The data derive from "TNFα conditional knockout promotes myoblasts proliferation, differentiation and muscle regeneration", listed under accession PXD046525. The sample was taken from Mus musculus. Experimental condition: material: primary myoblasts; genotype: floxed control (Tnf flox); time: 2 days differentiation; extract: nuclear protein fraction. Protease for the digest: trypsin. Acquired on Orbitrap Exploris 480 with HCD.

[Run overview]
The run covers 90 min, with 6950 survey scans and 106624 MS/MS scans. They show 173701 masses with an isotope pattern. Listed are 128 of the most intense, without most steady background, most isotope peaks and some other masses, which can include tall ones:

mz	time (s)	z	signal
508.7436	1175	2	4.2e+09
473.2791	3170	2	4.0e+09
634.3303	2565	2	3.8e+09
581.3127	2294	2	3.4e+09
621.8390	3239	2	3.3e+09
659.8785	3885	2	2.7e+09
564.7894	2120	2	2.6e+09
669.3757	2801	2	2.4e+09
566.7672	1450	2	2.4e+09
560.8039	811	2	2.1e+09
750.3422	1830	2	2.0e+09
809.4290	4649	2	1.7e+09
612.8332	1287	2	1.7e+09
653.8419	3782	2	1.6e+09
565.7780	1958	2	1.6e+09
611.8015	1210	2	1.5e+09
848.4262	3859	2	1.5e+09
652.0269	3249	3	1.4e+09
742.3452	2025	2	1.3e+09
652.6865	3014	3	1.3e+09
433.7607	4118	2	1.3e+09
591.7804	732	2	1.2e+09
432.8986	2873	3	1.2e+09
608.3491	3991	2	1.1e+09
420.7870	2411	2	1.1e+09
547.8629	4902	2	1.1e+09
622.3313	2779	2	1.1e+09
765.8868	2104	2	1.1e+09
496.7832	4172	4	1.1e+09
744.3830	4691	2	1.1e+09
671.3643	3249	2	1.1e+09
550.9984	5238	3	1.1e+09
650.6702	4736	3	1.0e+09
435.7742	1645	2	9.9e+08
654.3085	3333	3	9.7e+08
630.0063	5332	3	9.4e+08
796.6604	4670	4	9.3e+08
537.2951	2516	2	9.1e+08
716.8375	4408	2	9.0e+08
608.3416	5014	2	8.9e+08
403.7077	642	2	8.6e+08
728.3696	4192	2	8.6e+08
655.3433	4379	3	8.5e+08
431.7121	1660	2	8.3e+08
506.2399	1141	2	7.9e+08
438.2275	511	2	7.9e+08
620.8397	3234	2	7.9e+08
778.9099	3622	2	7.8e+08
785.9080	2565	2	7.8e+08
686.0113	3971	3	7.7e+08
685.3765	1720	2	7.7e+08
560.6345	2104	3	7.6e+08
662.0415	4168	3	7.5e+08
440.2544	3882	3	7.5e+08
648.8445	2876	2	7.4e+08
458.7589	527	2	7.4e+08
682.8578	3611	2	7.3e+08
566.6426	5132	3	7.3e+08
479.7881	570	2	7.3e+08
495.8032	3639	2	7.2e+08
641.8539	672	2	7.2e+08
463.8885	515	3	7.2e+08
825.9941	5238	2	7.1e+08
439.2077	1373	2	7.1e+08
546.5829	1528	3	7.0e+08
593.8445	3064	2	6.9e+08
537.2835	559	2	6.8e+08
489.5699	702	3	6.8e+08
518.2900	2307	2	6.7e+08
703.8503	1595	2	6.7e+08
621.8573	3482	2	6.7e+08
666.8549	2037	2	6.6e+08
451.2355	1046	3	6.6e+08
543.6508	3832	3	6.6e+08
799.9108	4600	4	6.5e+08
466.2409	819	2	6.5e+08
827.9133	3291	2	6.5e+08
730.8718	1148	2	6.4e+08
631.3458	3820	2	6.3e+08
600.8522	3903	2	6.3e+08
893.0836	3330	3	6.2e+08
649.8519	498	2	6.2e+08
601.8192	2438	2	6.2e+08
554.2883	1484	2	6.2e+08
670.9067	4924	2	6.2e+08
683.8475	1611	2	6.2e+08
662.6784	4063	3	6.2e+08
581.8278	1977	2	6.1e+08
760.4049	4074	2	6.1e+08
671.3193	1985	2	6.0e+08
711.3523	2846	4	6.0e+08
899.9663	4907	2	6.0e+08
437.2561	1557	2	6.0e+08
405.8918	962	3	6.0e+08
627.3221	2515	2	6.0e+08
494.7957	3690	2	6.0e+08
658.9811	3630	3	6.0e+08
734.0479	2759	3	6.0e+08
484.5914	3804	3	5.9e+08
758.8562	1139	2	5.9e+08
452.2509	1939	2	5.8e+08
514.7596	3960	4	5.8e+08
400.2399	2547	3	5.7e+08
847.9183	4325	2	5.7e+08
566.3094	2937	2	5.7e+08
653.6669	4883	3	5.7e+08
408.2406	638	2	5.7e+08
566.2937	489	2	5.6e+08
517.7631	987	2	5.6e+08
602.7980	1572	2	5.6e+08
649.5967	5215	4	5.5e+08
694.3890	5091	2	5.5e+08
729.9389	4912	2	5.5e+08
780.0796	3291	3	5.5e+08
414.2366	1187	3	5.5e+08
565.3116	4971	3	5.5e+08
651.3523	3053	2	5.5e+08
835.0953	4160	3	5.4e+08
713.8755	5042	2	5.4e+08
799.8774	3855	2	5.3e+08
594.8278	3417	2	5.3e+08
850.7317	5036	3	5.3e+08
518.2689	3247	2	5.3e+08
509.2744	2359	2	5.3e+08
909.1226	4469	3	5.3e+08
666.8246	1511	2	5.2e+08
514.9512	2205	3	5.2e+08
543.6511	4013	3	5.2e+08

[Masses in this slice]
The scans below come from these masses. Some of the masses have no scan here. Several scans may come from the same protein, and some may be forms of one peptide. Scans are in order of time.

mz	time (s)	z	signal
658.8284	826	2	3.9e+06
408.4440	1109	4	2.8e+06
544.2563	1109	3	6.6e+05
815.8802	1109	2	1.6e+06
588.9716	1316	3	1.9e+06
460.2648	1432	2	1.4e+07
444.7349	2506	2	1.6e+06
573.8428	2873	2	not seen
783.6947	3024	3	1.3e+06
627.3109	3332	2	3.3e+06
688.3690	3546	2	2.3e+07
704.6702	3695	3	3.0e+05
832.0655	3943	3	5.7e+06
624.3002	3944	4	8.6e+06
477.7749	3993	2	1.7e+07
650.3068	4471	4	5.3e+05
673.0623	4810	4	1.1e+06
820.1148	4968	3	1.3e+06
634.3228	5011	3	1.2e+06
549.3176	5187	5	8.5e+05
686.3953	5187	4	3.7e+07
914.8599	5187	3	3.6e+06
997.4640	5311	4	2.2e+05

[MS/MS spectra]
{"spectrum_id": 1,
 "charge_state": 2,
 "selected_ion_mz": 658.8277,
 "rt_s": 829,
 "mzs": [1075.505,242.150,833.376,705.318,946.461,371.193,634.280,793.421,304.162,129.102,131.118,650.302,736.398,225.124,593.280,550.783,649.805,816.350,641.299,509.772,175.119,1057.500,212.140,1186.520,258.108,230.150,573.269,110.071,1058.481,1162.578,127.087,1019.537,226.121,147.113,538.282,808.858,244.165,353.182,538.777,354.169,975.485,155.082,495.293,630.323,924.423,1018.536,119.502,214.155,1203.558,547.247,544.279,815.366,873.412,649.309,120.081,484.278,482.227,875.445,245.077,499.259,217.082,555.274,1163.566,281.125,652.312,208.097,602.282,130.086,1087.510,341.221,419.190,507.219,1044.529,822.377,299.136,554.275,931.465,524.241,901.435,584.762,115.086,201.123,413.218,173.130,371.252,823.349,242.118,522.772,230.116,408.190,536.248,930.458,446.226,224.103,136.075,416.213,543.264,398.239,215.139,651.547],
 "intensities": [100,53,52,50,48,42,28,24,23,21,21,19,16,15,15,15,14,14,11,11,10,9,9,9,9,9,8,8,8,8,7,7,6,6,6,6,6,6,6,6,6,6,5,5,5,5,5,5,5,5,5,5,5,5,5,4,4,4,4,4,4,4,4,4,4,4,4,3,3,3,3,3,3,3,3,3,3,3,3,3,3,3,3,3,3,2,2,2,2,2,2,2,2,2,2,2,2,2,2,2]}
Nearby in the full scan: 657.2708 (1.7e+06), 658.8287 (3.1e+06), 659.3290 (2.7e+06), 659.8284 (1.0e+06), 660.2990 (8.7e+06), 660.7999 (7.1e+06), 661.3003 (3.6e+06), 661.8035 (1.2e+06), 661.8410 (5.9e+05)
Peptide call: IQELQASQDER - 99%
Protein: Mitotic spindle assembly checkpoint protein MAD1 (Mad1l1, Q9WTX8)
Peak annotations: y1 at 175.119 | a2 at 214.155 | internal-DE-CO at 217.082 | b2-NH3 at 225.124 | internal-QE-CO at 230.116 | b2 at 242.150 | internal-DE at 245.077 | internal-QE at 258.108 | y2 at 304.162 | b3-H2O at 353.182 | b3-NH3 at 354.169 | b3 at 371.193 | y7-H2O^2+ at 408.190 | y3 at 419.190 | b4 at 484.278 | y4 at 547.247 | y10-H2O^2+ at 593.280 | y10^2+ at 602.282 | y5 at 634.280 | y6 at 705.318 | y7-H2O at 815.366 | y7-NH3 at 816.350 | y7 at 833.376 | y8 at 946.461 | y9-H2O at 1057.500 | y9-NH3 at 1058.481 | y9 at 1075.505 | y10 at 1203.558
Further peaks fit a co-eluting peptide: GPSGPQGPSGPPGPK/2 at m/z 658.83, with y1 at 147.113 | b2 at 155.082 | y2 at 244.165 | b4 at 299.136 | y4 at 398.239 | y5 at 495.293 | y8 at 736.398 | y9 at 793.421 | b10 at 822.377 | y11 at 1018.536

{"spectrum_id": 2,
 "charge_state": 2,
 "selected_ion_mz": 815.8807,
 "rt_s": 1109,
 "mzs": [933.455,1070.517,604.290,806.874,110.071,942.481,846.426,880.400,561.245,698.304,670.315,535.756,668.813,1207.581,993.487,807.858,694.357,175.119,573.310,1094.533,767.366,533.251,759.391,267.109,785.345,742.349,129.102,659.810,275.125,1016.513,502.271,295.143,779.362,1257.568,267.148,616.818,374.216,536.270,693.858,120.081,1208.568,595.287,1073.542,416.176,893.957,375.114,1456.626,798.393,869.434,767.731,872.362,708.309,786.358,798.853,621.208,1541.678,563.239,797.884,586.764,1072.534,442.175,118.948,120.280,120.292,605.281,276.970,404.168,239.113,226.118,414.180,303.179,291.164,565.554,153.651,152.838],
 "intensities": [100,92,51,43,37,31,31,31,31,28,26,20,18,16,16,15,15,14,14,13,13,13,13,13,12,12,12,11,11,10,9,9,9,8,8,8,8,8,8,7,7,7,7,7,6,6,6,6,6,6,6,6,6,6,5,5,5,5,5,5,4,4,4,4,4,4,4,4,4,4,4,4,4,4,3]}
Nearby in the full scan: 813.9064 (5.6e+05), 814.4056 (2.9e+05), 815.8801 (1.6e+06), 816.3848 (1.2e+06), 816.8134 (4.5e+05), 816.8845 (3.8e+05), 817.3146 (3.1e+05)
Peptide call: FFEHHSSWAQAQR - 99%
Protein: C-type mannose receptor 2 (Mrc2, Q64449)
Peak annotations: immonium H at 110.071 | immonium F at 120.081 | y1 at 175.119 | internal-EH-CO at 239.113 | internal-EH at 267.109 | a2 at 267.148 | internal-HH at 275.125 | b2 at 295.143 | y2 at 303.179 | y3 at 374.216 | internal-EHH at 404.168 | internal-FEH at 414.180 | y4 at 502.271 | a4 at 533.251 | y9^2+ at 535.756 | b4 at 561.245 | y5 at 573.310 | y10-H2O^2+ at 595.287 | y10^2+ at 604.290 | y11-H2O^2+ at 659.810 | y11^2+ at 668.813 | a5 at 670.315 | b5 at 698.304 | y12^2+ at 742.349 | y6 at 759.391 | b6 at 785.345 | parent-H2O^2+ at 806.874 | y7 at 846.426 | b7 at 872.362 | y8 at 933.455 | y9 at 1070.517 | y10 at 1207.581 | b10 at 1257.568 | b12 at 1456.626
Further peaks fit a co-eluting peptide: DSGDYTITAENSSGSK/2 at m/z 816.36, with b4 at 375.114 | y9 at 880.400 | y10 at 993.487 | y11 at 1094.533

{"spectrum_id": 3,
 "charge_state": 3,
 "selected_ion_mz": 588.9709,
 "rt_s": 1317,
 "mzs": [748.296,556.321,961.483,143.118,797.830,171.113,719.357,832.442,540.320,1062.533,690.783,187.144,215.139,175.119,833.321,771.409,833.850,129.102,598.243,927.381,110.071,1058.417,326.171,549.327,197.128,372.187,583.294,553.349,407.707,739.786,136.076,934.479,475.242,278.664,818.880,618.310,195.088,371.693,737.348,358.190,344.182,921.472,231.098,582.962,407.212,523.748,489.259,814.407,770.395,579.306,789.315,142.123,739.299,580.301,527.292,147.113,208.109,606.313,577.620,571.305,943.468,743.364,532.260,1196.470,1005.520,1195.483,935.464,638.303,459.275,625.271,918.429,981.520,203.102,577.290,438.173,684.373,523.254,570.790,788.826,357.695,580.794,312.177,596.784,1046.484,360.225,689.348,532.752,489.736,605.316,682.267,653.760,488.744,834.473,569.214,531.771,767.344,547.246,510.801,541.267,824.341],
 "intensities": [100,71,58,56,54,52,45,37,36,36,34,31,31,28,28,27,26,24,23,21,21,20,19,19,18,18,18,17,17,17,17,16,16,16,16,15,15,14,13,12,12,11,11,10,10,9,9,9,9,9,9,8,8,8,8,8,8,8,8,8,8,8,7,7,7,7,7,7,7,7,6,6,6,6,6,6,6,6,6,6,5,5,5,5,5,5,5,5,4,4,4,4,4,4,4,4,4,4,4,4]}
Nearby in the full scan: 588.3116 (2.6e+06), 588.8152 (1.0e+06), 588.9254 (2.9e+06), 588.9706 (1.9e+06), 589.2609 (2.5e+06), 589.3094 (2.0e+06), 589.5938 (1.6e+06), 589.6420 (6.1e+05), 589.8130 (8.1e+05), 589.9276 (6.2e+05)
Peptide call: QPHLFHAYSQPGVQR - 99%
Protein: BAG family molecular chaperone regulator 3 (Bag3, Q9JLV1)
Peak annotations: immonium H at 110.071 | immonium Y at 136.076 | y1 at 175.119 | b2-H2O at 208.109 | y5^2+ at 278.664 | b6-H2O^2+ at 371.693 | b6-NH3^2+ at 372.187 | b7-H2O^2+ at 407.212 | b7-NH3^2+ at 407.707 | y4 at 459.275 | b8-H2O^2+ at 488.744 | b9-H2O^2+ at 532.260 | b9-NH3^2+ at 532.752 | b9^2+ at 541.267 | y5 at 556.321 | parent-H2O^3+ at 582.962 | parent-NH3^3+ at 583.294 | b10-NH3^2+ at 596.784 | b5-H2O at 605.316 | b5-NH3 at 606.313 | y6 at 684.373 | b6-NH3 at 743.364 | y13^2+ at 770.395 | y7 at 771.409 | b7-NH3 at 814.407 | y8 at 934.479 | y9 at 1005.520

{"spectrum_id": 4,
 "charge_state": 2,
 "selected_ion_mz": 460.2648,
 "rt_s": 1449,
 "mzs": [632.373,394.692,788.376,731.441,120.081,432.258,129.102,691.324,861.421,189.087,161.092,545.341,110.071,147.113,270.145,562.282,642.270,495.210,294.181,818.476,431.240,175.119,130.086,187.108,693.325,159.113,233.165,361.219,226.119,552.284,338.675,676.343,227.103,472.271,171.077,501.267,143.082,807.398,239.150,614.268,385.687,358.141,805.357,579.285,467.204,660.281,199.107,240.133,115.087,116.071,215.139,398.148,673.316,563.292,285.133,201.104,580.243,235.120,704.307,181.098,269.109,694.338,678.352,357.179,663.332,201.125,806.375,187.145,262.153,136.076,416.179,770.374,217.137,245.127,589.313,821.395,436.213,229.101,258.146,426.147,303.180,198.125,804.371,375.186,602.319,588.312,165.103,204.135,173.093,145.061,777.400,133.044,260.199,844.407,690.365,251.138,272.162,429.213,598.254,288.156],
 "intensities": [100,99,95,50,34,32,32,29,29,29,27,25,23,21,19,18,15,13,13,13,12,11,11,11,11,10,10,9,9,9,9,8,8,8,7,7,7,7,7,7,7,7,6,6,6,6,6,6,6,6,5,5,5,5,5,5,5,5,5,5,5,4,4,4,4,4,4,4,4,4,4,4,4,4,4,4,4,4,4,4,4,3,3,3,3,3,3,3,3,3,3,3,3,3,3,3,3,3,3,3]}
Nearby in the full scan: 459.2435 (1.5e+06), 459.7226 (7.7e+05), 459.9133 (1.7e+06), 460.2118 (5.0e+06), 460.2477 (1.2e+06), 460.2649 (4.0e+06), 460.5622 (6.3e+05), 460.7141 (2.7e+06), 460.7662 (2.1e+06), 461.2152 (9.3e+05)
Peptide call: TSVSLAVSR - 99%
Protein: AP-2 complex subunit alpha-2 (Ap2a2, P17427)
Peak annotations: a2 at 161.092 | b2-H2O at 171.077 | y1 at 175.119 | b2 at 189.087 | internal-AVS-H2O at 240.133 | y2-NH3 at 245.127 | internal-AVS at 258.146 | y2 at 262.153 | b3-H2O at 270.145 | internal-SLA at 272.162 | b3 at 288.156 | b4-H2O at 357.179 | y3 at 361.219 | b4 at 375.186 | y4 at 432.258 | y5 at 545.341 | y6 at 632.373 | y7 at 731.441 | y8 at 818.476
Further peaks fit a co-eluting peptide: MPEMHFK/2 at m/z 460.21, with y1 at 147.113 | b2 at 229.101 | y2 at 294.181 | b3 at 358.141 | y3 at 431.240 | y4 at 562.282 | y5 at 691.324 | y6 at 788.376

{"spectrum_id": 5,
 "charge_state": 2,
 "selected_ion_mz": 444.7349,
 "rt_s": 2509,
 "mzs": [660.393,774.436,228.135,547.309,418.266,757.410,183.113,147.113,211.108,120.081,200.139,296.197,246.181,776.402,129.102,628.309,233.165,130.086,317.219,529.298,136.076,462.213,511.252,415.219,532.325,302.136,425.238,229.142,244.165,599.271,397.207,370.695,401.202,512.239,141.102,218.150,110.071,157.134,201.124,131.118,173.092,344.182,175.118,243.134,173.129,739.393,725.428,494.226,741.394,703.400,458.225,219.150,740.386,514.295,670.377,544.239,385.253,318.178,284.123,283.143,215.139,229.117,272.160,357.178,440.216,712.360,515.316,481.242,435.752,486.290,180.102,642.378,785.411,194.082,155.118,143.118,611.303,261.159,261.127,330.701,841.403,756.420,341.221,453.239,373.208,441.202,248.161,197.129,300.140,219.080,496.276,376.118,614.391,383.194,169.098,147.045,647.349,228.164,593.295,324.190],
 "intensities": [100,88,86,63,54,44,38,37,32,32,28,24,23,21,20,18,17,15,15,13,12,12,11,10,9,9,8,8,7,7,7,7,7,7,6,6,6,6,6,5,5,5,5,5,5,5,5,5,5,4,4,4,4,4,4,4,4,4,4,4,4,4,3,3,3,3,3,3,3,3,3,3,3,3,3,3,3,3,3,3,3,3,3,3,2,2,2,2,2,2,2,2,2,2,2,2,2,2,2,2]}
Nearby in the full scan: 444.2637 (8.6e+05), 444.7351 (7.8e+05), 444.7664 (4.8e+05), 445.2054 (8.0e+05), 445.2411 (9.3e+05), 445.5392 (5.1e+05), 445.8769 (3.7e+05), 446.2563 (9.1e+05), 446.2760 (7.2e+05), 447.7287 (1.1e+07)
Peptide call: FIFYGNK - 80%; alternatively another sequence or form - 20%
Protein: AP-2 complex subunit alpha-2 (Ap2a2, P17427), if the peptide is right
Peak annotations: immonium F at 120.081 | y1-H2O at 129.102 | y1-NH3 at 130.086 | immonium Y at 136.076 | y1 at 147.113 | a2 at 233.165 | b2 at 261.159 | y3 at 318.178 | y4 at 481.242 | b5 at 628.309 | y6 at 741.394

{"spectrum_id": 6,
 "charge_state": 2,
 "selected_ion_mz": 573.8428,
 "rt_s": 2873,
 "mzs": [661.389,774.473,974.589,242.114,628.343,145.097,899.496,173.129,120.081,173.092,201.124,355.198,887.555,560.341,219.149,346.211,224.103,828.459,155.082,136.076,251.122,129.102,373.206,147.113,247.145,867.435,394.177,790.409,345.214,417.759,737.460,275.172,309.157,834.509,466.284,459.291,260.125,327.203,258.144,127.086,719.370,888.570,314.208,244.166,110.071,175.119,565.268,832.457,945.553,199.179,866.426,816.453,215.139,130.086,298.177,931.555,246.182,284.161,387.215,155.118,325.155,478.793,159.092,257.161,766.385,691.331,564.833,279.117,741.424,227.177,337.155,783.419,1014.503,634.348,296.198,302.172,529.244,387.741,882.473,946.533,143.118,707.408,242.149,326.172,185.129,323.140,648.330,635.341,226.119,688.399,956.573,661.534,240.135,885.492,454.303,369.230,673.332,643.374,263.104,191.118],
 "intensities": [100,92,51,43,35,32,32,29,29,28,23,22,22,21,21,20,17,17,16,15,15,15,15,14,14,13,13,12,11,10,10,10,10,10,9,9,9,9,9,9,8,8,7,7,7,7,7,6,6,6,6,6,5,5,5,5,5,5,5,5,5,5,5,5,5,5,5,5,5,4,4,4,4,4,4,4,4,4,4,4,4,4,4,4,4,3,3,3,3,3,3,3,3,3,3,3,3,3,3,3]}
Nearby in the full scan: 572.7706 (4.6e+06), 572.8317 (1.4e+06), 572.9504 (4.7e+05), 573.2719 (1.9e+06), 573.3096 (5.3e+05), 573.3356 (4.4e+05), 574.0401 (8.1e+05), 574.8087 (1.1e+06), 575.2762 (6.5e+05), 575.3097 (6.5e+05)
Peptide call: ATSLITTLAQK - 99%
Protein: AP-2 complex subunit alpha-2 (Ap2a2, P17427)
Peak annotations: y1-H2O at 129.102 | y1-NH3 at 130.086 | a2 at 145.097 | y1 at 147.113 | b2-H2O at 155.082 | b2 at 173.092 | internal-SL-CO at 173.129 | internal-LA at 185.129 | internal-LI-CO at 199.179 | internal-SL at 201.124 | internal-IT at 215.139 | internal-LI at 227.177 | b3-H2O at 242.114 | y2-H2O at 257.161 | y2-NH3 at 258.144 | b3 at 260.125 | y2 at 275.172 | internal-TSL-H2O at 284.161 | internal-SLI-H2O at 296.198 | internal-TSL at 302.172 | internal-SLI at 314.208 | a4 at 345.214 | y3 at 346.211 | b4-H2O at 355.198 | b4 at 373.206 | y7^2+ at 387.741 | y4 at 459.291 | y9-H2O^2+ at 478.793 | y5 at 560.341 | parent-H2O^2+ at 564.833 | y6-H2O at 643.374 | y6 at 661.389 | y7 at 774.473 | y8 at 887.555 | y9-H2O at 956.573 | y9 at 974.589

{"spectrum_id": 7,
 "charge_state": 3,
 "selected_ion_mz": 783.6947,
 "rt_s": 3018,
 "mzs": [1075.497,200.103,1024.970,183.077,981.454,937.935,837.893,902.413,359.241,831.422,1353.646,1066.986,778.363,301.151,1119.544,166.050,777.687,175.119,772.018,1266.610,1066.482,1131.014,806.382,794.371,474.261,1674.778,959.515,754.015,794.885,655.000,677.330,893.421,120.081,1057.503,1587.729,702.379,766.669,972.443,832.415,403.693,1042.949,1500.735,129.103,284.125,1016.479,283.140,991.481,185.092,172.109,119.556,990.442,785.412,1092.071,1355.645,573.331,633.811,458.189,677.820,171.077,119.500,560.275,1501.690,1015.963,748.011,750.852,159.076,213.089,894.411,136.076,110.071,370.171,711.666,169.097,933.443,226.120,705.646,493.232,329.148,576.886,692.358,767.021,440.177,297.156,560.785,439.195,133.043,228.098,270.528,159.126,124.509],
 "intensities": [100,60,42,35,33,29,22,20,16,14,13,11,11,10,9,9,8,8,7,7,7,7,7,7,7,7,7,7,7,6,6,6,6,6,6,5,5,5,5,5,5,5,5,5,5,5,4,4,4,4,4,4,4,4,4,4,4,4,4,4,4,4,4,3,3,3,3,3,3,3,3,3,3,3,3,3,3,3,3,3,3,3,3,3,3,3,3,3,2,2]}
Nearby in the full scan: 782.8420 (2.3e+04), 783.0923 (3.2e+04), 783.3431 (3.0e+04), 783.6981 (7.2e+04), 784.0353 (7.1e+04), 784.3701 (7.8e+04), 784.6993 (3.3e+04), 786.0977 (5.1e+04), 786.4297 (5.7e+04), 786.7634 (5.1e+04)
Peptide call: AQTSSAESSFSFC[Carbamidomethyl]KEEVDALR - 99%
Protein: Mitotic spindle assembly checkpoint protein MAD1 (Mad1l1, Q9WTX8)
Peak annotations: immonium F at 120.081 | immonium C(cam) at 133.043 | internal-SA at 159.076 | a2 at 172.109 | y1 at 175.119 | b2-NH3 at 183.077 | b2 at 200.103 | b3-H2O at 283.140 | b3-NH3 at 284.125 | b3 at 301.151 | y3 at 359.241 | b4-H2O at 370.171 | b5-NH3 at 458.189 | y4 at 474.261 | y9^2+ at 560.275 | y5 at 573.331 | y10^2+ at 633.811 | y11^2+ at 677.330 | y6 at 702.379 | y12^2+ at 750.852 | parent-H2O^3+ at 777.687 | y13^2+ at 794.371 | y7 at 831.422 | y14^2+ at 837.893 | y15-H2O^2+ at 893.421 | y15^2+ at 902.413 | y16^2+ at 937.935 | y8 at 959.515 | y17-H2O^2+ at 972.443 | y17^2+ at 981.454 | y18-H2O^2+ at 1015.963 | y18^2+ at 1024.970 | y19-H2O^2+ at 1066.482 | y19-NH3^2+ at 1066.986 | y19^2+ at 1075.497 | y9 at 1119.544 | y20-NH3^2+ at 1131.014 | y10 at 1266.610 | y11 at 1353.646 | y12 at 1500.735 | y13 at 1587.729 | y14 at 1674.778

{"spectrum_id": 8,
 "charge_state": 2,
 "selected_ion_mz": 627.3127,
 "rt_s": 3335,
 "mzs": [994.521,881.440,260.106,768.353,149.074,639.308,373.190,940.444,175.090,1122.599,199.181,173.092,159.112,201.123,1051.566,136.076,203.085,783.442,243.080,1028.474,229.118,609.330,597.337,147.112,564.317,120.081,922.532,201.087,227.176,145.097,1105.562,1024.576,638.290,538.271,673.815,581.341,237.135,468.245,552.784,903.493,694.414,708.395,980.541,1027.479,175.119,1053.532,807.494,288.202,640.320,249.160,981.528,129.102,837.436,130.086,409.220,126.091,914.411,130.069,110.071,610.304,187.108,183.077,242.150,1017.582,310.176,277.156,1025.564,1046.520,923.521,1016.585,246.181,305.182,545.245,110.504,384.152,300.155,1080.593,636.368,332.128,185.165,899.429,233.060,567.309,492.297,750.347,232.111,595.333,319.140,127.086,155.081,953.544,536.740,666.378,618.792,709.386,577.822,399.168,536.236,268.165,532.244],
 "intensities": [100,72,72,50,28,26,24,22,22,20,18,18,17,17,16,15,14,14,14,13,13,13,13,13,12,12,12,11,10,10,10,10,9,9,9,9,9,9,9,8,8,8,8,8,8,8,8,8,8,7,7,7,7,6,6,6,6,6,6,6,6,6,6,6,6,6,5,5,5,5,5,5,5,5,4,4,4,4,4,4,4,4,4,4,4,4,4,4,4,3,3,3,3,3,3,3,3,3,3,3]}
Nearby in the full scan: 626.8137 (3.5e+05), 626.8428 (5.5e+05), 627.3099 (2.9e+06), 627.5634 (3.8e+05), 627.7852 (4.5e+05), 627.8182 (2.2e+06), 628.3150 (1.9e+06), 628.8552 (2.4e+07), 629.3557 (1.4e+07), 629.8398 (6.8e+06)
Peptide call: MQLLETEFSR - 99%
Protein: Mitotic spindle assembly checkpoint protein MAD1 (Mad1l1, Q9WTX8)
Peak annotations: immonium F at 120.081 | y1 at 175.119 | a2 at 232.111 | b2-NH3 at 243.080 | b2 at 260.106 | b3 at 373.190 | y3 at 409.220 | y4 at 538.271 | y9-H2O^2+ at 552.784 | parent-NH3^2+ at 618.792 | y5 at 639.308 | y6-H2O at 750.347 | y6 at 768.353 | y7 at 881.440 | y8 at 994.521 | y9-NH3 at 1105.562

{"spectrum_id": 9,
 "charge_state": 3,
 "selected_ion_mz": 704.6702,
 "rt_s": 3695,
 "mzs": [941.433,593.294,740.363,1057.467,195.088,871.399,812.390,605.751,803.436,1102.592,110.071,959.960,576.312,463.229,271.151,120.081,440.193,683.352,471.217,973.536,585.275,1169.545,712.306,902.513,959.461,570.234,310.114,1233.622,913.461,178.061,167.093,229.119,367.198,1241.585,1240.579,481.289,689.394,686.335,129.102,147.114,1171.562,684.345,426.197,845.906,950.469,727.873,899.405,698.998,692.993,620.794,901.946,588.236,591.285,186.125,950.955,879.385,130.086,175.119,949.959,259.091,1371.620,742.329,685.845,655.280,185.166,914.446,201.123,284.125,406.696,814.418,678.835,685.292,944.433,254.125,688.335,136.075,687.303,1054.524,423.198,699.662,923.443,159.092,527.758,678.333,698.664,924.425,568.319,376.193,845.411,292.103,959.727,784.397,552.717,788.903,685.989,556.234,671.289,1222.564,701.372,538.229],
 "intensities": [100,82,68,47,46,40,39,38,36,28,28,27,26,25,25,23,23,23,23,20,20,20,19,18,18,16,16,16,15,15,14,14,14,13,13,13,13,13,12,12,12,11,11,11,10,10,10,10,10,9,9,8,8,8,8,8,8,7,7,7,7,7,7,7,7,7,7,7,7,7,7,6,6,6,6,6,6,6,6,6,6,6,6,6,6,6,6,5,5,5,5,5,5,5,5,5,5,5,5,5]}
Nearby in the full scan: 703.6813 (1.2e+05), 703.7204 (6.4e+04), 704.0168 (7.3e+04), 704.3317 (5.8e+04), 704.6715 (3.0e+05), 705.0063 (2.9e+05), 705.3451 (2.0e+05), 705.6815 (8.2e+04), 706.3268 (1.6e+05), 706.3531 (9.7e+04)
Peptide call: GHDIDFGHMEAVNLLSSNR - 99%
Protein: AP-2 complex subunit alpha-2 (Ap2a2, P17427)
Peak annotations: immonium H at 110.071 | immonium F at 120.081 | a2 at 167.093 | y1 at 175.119 | b2 at 195.088 | y2-H2O at 271.151 | b3-H2O at 292.103 | b3 at 310.114 | y3 at 376.193 | b4 at 423.198 | b8^2+ at 440.193 | y4 at 463.229 | b5 at 538.229 | b10^2+ at 570.234 | y5 at 576.312 | b11^2+ at 605.751 | b12^2+ at 655.280 | b6 at 685.292 | y12^2+ at 685.845 | y6 at 689.394 | parent-H2O^3+ at 698.664 | parent-NH3^3+ at 698.998 | b13^2+ at 712.306 | b7 at 742.329 | y7 at 803.436 | y15^2+ at 845.411 | y15^2+ isotope at 845.906 | b8 at 879.385 | y16^2+ at 901.946 | y8 at 902.513 | y17-H2O^2+ at 950.469 | y17-NH3^2+ at 950.955 | y17^2+ at 959.461 | y17^2+ isotope at 959.960 | y9 at 973.536 | y10 at 1102.592 | y11 at 1233.622

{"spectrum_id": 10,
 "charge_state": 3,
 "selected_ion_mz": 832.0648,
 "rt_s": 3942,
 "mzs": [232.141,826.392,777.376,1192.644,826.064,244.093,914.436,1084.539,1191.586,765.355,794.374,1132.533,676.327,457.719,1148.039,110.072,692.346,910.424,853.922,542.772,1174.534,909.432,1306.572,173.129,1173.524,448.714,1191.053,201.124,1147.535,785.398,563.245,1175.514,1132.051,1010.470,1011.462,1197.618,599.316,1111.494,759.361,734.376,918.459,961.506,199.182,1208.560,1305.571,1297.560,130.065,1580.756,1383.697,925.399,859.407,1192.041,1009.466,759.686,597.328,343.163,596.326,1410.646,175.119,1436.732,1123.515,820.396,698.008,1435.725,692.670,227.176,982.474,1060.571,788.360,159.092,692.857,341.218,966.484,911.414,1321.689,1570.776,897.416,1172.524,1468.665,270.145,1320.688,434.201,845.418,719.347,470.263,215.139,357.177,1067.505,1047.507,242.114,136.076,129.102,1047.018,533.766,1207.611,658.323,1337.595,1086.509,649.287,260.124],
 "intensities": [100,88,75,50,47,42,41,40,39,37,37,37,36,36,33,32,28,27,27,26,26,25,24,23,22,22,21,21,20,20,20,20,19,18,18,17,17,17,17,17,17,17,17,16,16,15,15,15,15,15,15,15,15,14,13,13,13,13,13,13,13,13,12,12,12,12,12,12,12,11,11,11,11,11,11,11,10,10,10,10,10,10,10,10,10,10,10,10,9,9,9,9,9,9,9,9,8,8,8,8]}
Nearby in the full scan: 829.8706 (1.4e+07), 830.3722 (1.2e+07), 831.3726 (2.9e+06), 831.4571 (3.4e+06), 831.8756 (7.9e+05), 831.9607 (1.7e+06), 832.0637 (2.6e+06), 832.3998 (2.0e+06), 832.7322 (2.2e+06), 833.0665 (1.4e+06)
Peptide call: LSSDQEQHWWIGLHTLESDGR - 99%
Protein: C-type mannose receptor 2 (Mrc2, Q64449)
Peak annotations: immonium H at 110.072 | immonium W at 159.092 | a2 at 173.129 | y1 at 175.119 | b2 at 201.124 | internal-TL at 215.139 | y2 at 232.141 | internal-DQ at 244.093 | b3-H2O at 270.145 | y4 at 434.201 | y8-H2O^2+ at 448.714 | y8^2+ at 457.719 | y10-H2O^2+ at 533.766 | y10^2+ at 542.772 | y5 at 563.245 | y11^2+ at 599.316 | b10^2+ at 649.287 | y6-H2O at 658.323 | y6 at 676.327 | y12^2+ at 692.346 | y7-H2O at 759.361 | y19^3+ at 765.355 | y7 at 777.376 | y13^2+ at 785.398 | y20^3+ at 794.374 | parent-H2O^3+ at 826.064 | parent-NH3^3+ at 826.392 | y14-NH3^2+ at 845.418 | y14^2+ at 853.922 | b14^2+ at 859.407 | y8-NH3 at 897.416 | y15-NH3^2+ at 909.432 | y8 at 914.436 | b8 at 925.399 | b16^2+ at 966.484 | y16^2+ at 982.474 | y10-NH3 at 1067.505 | y10 at 1084.539 | b9 at 1111.494 | b19-NH3^2+ at 1123.515 | y19^2+ at 1147.535 | y19^2+ isotope at 1148.039 | y20^2+ at 1191.053 | y11 at 1197.618 | b10 at 1297.560 | y12 at 1383.697 | b11 at 1410.646 | b13 at 1580.756

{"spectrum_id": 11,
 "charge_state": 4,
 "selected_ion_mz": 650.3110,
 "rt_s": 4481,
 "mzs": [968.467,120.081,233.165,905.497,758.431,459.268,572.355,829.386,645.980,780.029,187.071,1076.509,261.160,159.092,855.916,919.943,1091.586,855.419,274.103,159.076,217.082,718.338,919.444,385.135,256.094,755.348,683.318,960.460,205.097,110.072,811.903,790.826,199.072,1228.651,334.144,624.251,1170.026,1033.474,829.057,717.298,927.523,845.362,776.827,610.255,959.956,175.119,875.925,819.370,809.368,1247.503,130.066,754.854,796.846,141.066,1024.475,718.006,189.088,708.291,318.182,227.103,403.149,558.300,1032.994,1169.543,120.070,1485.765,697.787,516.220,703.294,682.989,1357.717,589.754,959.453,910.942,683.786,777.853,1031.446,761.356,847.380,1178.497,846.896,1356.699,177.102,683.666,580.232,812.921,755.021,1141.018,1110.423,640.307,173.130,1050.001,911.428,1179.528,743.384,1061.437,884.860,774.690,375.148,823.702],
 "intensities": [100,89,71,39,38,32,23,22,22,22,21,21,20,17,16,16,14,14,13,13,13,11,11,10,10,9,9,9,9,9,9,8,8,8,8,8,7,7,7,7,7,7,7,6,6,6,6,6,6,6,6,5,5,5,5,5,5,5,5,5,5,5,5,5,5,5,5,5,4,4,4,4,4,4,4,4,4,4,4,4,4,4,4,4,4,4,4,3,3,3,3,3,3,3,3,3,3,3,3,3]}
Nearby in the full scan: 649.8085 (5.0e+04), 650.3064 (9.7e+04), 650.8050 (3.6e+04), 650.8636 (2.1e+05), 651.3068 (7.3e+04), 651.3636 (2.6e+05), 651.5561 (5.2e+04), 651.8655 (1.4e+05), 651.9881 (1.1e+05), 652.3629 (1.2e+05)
Peptide call: IFGESEPESHEQHWFWIGLNR - 99%
Protein: C-type mannose receptor 2 (Mrc2, Q64449)
Peak annotations: immonium H at 110.072 | immonium F at 120.081 | internal-GE-CO at 159.076 | immonium W at 159.092 | y1 at 175.119 | internal-FG-CO at 177.102 | internal-GE at 187.071 | internal-ES-CO at 189.088 | internal-ES-H2O at 199.072 | internal-FG at 205.097 | internal-ES at 217.082 | internal-EP at 227.103 | a2 at 233.165 | internal-GES-H2O at 256.094 | b2 at 261.160 | internal-GES at 274.103 | b3 at 318.182 | internal-GESE at 403.149 | y4 at 459.268 | y5 at 572.355 | y15^3+ at 645.980 | y17^3+ at 718.006 | y17^3+ isotope at 718.338 | y11^2+ at 743.384 | y6 at 758.431 | y19^3+ at 780.029 | y12^2+ at 811.903 | y20^3+ at 829.057 | y13-NH3^2+ at 846.896 | b14^2+ at 847.380 | y13^2+ at 855.419 | y13^2+ isotope at 855.916 | y7 at 905.497 | y14-H2O^2+ at 910.942 | y14-NH3^2+ at 911.428 | y14^2+ at 919.943 | y15-H2O^2+ at 959.453 | y15-NH3^2+ at 959.956 | y15-NH3^2+ isotope at 960.460 | y15^2+ at 968.467 | y16-NH3^2+ at 1024.475 | y16^2+ at 1032.994 | y17^2+ at 1076.509 | y8 at 1091.586 | y18^2+ at 1141.018 | y19^2+ at 1169.543 | y9 at 1228.651 | y10 at 1356.699 | y11 at 1485.765

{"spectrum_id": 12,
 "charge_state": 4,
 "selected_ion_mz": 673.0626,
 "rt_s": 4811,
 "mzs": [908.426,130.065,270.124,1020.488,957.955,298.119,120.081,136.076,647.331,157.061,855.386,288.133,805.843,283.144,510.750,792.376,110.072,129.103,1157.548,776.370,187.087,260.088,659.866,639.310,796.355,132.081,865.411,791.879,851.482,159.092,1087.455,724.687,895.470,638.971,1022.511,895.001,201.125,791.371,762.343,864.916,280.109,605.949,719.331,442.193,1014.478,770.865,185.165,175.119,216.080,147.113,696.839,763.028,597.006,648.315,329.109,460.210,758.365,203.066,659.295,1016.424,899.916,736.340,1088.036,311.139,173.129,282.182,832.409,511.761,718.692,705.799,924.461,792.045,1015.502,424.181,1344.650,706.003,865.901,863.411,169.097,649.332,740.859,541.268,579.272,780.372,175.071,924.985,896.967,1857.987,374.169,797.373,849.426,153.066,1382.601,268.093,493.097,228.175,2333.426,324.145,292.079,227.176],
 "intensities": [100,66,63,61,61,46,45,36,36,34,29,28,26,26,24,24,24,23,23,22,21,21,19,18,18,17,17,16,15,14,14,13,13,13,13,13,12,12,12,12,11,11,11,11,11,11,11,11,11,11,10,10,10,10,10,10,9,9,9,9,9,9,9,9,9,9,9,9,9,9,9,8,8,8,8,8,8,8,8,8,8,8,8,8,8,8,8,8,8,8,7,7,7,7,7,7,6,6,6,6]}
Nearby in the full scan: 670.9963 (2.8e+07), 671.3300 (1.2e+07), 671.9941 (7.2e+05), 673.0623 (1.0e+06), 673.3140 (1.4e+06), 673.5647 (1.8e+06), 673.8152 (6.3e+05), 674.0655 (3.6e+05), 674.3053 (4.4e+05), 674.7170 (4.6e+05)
Peptide call: EWSDGSLVSFTHWHPFEPNNFR - 99%
Protein: C-type mannose receptor 2 (Mrc2, Q64449)
Peak annotations: immonium H at 110.072 | immonium F at 120.081 | immonium W at 159.092 | y1 at 175.119 | internal-SDG at 260.088 | a2 at 288.133 | b2-H2O at 298.119 | internal-PFE at 374.169 | y8^2+ at 510.750 | y9^2+ at 579.272 | y14^3+ at 605.949 | y15^3+ at 638.971 | y15^3+ isotope at 639.310 | y5 at 647.331 | y18^3+ at 724.687 | y11^2+ at 740.859 | y6-H2O at 758.365 | y19^3+ at 763.028 | y6 at 776.370 | y12^2+ at 791.371 | y12^2+ isotope at 791.879 | y20^3+ at 792.045 | y12^2+ 2nd isotope at 792.376 | y13^2+ at 864.916 | y13^2+ isotope at 865.411 | y14-NH3^2+ at 899.916 | y14^2+ at 908.426 | y15^2+ at 957.955 | y16^2+ at 1014.478 | y8 at 1020.488 | y9 at 1157.548

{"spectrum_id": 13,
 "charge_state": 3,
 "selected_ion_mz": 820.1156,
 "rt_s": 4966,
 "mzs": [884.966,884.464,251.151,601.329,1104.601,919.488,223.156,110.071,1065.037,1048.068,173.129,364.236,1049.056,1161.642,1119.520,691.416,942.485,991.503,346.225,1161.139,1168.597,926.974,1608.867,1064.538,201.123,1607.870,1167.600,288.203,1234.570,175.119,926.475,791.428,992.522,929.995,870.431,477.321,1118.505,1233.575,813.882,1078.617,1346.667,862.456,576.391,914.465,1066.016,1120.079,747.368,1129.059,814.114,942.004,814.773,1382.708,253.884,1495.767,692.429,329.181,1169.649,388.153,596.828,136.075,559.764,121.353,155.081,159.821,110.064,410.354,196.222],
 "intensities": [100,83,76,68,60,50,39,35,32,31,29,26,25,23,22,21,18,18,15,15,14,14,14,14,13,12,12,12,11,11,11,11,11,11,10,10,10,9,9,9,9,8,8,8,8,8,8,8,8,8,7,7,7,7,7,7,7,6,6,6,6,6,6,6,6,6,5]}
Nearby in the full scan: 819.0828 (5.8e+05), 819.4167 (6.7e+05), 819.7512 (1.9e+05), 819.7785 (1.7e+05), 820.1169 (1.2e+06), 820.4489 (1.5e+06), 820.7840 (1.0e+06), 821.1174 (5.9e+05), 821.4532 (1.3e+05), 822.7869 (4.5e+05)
Peptide call: HLILVDPWGFPLRPTDPSEIR - 99%
Protein: (Lyso)-N-acylphosphatidylethanolamine lipase (Abhd4, Q8VD66)
Peak annotations: immonium H at 110.071 | y1 at 175.119 | a2 at 223.156 | b2 at 251.151 | y2 at 288.203 | b3-H2O at 346.225 | b3 at 364.236 | b4 at 477.321 | b5 at 576.391 | y5 at 601.329 | b6 at 691.416 | parent-H2O^3+ at 814.114 | y15^2+ at 884.464 | y15^2+ isotope at 884.966 | y8 at 914.465 | y17^2+ at 991.503 | y18^2+ at 1048.068 | y19^2+ at 1104.601 | y20^2+ at 1161.139 | y20^2+ isotope at 1161.642

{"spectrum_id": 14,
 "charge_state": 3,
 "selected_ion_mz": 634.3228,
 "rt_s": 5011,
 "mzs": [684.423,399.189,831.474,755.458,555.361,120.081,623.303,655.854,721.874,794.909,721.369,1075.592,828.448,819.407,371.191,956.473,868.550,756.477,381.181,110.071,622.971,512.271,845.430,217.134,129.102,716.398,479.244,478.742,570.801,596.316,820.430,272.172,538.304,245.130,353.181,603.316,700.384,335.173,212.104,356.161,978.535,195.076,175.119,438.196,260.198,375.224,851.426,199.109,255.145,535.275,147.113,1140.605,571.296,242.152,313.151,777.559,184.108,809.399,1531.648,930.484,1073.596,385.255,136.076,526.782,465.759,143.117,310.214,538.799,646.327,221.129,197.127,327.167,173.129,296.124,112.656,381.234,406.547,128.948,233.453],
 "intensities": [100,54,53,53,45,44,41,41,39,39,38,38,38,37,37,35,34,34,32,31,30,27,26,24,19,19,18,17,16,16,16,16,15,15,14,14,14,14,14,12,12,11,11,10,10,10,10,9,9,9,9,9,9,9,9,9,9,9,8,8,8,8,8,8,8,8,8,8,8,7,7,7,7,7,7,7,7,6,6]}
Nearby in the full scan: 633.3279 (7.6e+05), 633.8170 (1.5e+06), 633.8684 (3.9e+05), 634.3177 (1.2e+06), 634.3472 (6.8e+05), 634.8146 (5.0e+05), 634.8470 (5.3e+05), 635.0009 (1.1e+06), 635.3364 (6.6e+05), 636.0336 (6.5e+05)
Peptide call: NPTFMGLALHCIANVGSR - 99%
Protein: AP-2 complex subunit alpha-2 (Ap2a2, P17427)
Peak annotations: immonium H at 110.071 | immonium F at 120.081 | y1 at 175.119 | a2 at 184.108 | b2-NH3 at 195.076 | b2 at 212.104 | internal-GLA at 242.152 | b3-NH3 at 296.124 | b3 at 313.151 | y9^2+ at 478.742 | y9^2+ isotope at 479.244 | y10^2+ at 535.275 | y11^2+ at 570.801 | y6 at 603.316 | y13^2+ at 655.854 | y7 at 716.398 | y14^2+ at 721.369 | y14^2+ isotope at 721.874 | y15^2+ at 794.909 | y8 at 819.407 | y16^2+ at 845.430 | y9 at 956.473 | y11 at 1140.605

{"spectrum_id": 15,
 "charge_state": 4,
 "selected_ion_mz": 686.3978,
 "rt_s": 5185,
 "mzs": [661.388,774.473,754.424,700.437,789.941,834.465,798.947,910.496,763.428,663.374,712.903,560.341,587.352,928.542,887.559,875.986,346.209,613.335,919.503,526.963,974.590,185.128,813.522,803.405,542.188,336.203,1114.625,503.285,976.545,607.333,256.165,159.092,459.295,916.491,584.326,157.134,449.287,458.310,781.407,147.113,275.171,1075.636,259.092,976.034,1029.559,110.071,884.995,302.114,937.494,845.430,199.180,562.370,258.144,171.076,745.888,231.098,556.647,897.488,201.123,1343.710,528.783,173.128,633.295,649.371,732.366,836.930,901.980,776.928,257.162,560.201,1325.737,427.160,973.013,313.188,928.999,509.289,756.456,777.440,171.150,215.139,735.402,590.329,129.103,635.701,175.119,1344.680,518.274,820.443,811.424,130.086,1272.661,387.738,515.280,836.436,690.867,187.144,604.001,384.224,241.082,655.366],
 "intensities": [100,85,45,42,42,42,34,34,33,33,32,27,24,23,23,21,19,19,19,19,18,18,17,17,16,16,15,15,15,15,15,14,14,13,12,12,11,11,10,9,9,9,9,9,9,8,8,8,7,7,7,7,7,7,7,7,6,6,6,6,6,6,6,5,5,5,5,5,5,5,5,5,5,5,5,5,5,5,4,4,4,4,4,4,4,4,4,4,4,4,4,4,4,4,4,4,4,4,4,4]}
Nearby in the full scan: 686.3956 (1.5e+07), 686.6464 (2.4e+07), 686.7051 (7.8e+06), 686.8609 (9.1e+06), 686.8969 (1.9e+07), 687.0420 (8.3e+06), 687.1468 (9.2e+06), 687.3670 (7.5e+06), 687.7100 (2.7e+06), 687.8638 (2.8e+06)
Against scan 6, the neutral mass is about 1595.89 Da heavier. Recurring here: scan 6's y3, y4, y5, y6, y7, y7^2+, y8 and y9.
Peptide call: VVHLLNDQHLGVVTAATSLITTLAQK - 99%
Protein: AP-2 complex subunit alpha-2 (Ap2a2, P17427)
Peak annotations: immonium H at 110.071 | y1-H2O at 129.103 | y1-NH3 at 130.086 | y1 at 147.113 | internal-LA-CO at 157.134 | a2 at 171.150 | internal-VT-CO at 173.128 | internal-LA at 185.128 | internal-IT-CO at 187.144 | internal-VT at 201.123 | internal-IT at 215.139 | internal-GVV at 256.165 | y2-H2O at 257.162 | y2-NH3 at 258.144 | y2 at 275.171 | internal-LAQ at 313.188 | b3 at 336.203 | y3 at 346.209 | y7^2+ at 387.738 | b4 at 449.287 | y4 at 459.295 | b14^3+ at 509.289 | b9^2+ at 528.783 | b16^3+ at 556.647 | y5 at 560.341 | b5 at 562.370 | b17^3+ at 590.329 | y6 at 661.388 | b12^2+ at 663.374 | b13^2+ at 712.903 | b14-H2O^2+ at 754.424 | y7-H2O at 756.456 | b14^2+ at 763.428 | y7 at 774.473 | b15-H2O^2+ at 789.941 | b15^2+ at 798.947 | b16^2+ at 834.465 | b17-H2O^2+ at 875.986 | b17^2+ at 884.995 | y8 at 887.559 | b8 at 919.503 | y9 at 974.590 | b19-H2O^2+ at 976.034 | y10 at 1075.636 | b12 at 1325.737
Further peaks fit a co-eluting peptide: EEWDIIEGLIR/2 at m/z 686.86, with y1 at 175.119 | b2 at 259.092 | y4 at 458.310 | b4 at 560.201 | y5 at 587.352 | y6 at 700.437 | y7 at 813.522 | y8 at 928.542 | y9 at 1114.625

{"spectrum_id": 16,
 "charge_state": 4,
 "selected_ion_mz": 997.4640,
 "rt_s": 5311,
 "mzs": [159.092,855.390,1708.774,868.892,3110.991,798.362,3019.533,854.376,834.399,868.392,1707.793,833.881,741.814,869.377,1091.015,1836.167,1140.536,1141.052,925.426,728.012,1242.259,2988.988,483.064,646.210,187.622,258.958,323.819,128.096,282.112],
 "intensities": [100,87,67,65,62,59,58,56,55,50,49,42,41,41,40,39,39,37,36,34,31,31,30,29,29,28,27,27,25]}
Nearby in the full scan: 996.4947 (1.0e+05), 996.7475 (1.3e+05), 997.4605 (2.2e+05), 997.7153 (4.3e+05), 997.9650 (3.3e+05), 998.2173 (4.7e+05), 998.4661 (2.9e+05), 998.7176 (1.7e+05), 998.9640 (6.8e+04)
Peptide call: HDDDDIRGC[Carbamidomethyl]AVLDLASLQWVPMQC[Carbamidomethyl]QTQLDWIC[Carbamidomethyl]K - 60%; alternatively another sequence or form - 40%
Protein: C-type mannose receptor 2 (Mrc2, Q64449), if the peptide is right
Peak annotations: immonium W at 159.092 | b13^2+ at 741.814 | b14^2+ at 798.362 | b15^2+ at 833.881 | y13^2+ at 854.376 | b16-H2O^2+ at 868.392 | b16-NH3^2+ at 868.892 | b17-NH3^2+ at 925.426 | b19^2+ at 1091.015 | b20^2+ at 1140.536 | y13 at 1707.793

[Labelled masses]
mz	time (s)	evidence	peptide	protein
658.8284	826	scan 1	IQELQASQDER	Mad1l1
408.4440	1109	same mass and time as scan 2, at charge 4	FFEHHSSWAQAQR	Mrc2
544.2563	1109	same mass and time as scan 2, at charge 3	FFEHHSSWAQAQR	Mrc2
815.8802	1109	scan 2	FFEHHSSWAQAQR	Mrc2
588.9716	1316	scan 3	QPHLFHAYSQPGVQR	Bag3
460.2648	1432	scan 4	TSVSLAVSR	Ap2a2
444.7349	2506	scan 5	FIFYGNK (uncertain)	Ap2a2, if the peptide is right
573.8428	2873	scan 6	ATSLITTLAQK	Ap2a2
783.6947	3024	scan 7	AQTSSAESSFSFC[Carbamidomethyl]KEEVDALR	Mad1l1
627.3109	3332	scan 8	MQLLETEFSR	Mad1l1
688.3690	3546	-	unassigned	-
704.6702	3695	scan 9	GHDIDFGHMEAVNLLSSNR	Ap2a2
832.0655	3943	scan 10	LSSDQEQHWWIGLHTLESDGR	Mrc2
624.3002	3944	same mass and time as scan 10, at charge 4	LSSDQEQHWWIGLHTLESDGR	Mrc2
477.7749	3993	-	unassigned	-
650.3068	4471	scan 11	IFGESEPESHEQHWFWIGLNR	Mrc2
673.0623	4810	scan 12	EWSDGSLVSFTHWHPFEPNNFR	Mrc2
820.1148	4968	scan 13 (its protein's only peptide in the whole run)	HLILVDPWGFPLRPTDPSEIR	Abhd4 (rests on one peptide)
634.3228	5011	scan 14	NPTFMGLALHCIANVGSR	Ap2a2
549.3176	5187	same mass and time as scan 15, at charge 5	VVHLLNDQHLGVVTAATSLITTLAQK	Ap2a2
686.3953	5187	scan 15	VVHLLNDQHLGVVTAATSLITTLAQK	Ap2a2
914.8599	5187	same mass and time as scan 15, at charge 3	VVHLLNDQHLGVVTAATSLITTLAQK	Ap2a2
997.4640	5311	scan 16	HDDDDIRGC[Carbamidomethyl]AVLDLASLQWVPMQC[Carbamidomethyl]QTQLDWIC[Carbamidomethyl]K (uncertain)	Mrc2, if the peptide is right

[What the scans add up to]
- Scans 1, 7 and 8: 3 peptides of Mitotic spindle assembly checkpoint protein MAD1 (Mad1l1, Q9WTX8). These scans cover residues 208-218, 482-502 and 674-683 of its 717 residues.
- Scans 2, 10, 11 and 12: 4 peptides of C-type mannose receptor 2 (Mrc2, Q64449). These scans cover residues 453-474, 729-749, 838-850 and 878-898 of its 1479 residues. Scan 16 may belong here too.
- Scans 4, 6, 9, 14 and 15: 5 peptides of AP-2 complex subunit alpha-2 (Ap2a2, P17427). These scans cover residues 69-87, 124-141, 192-217 and 224-232 of its 938 residues. Scan 5 may belong here too.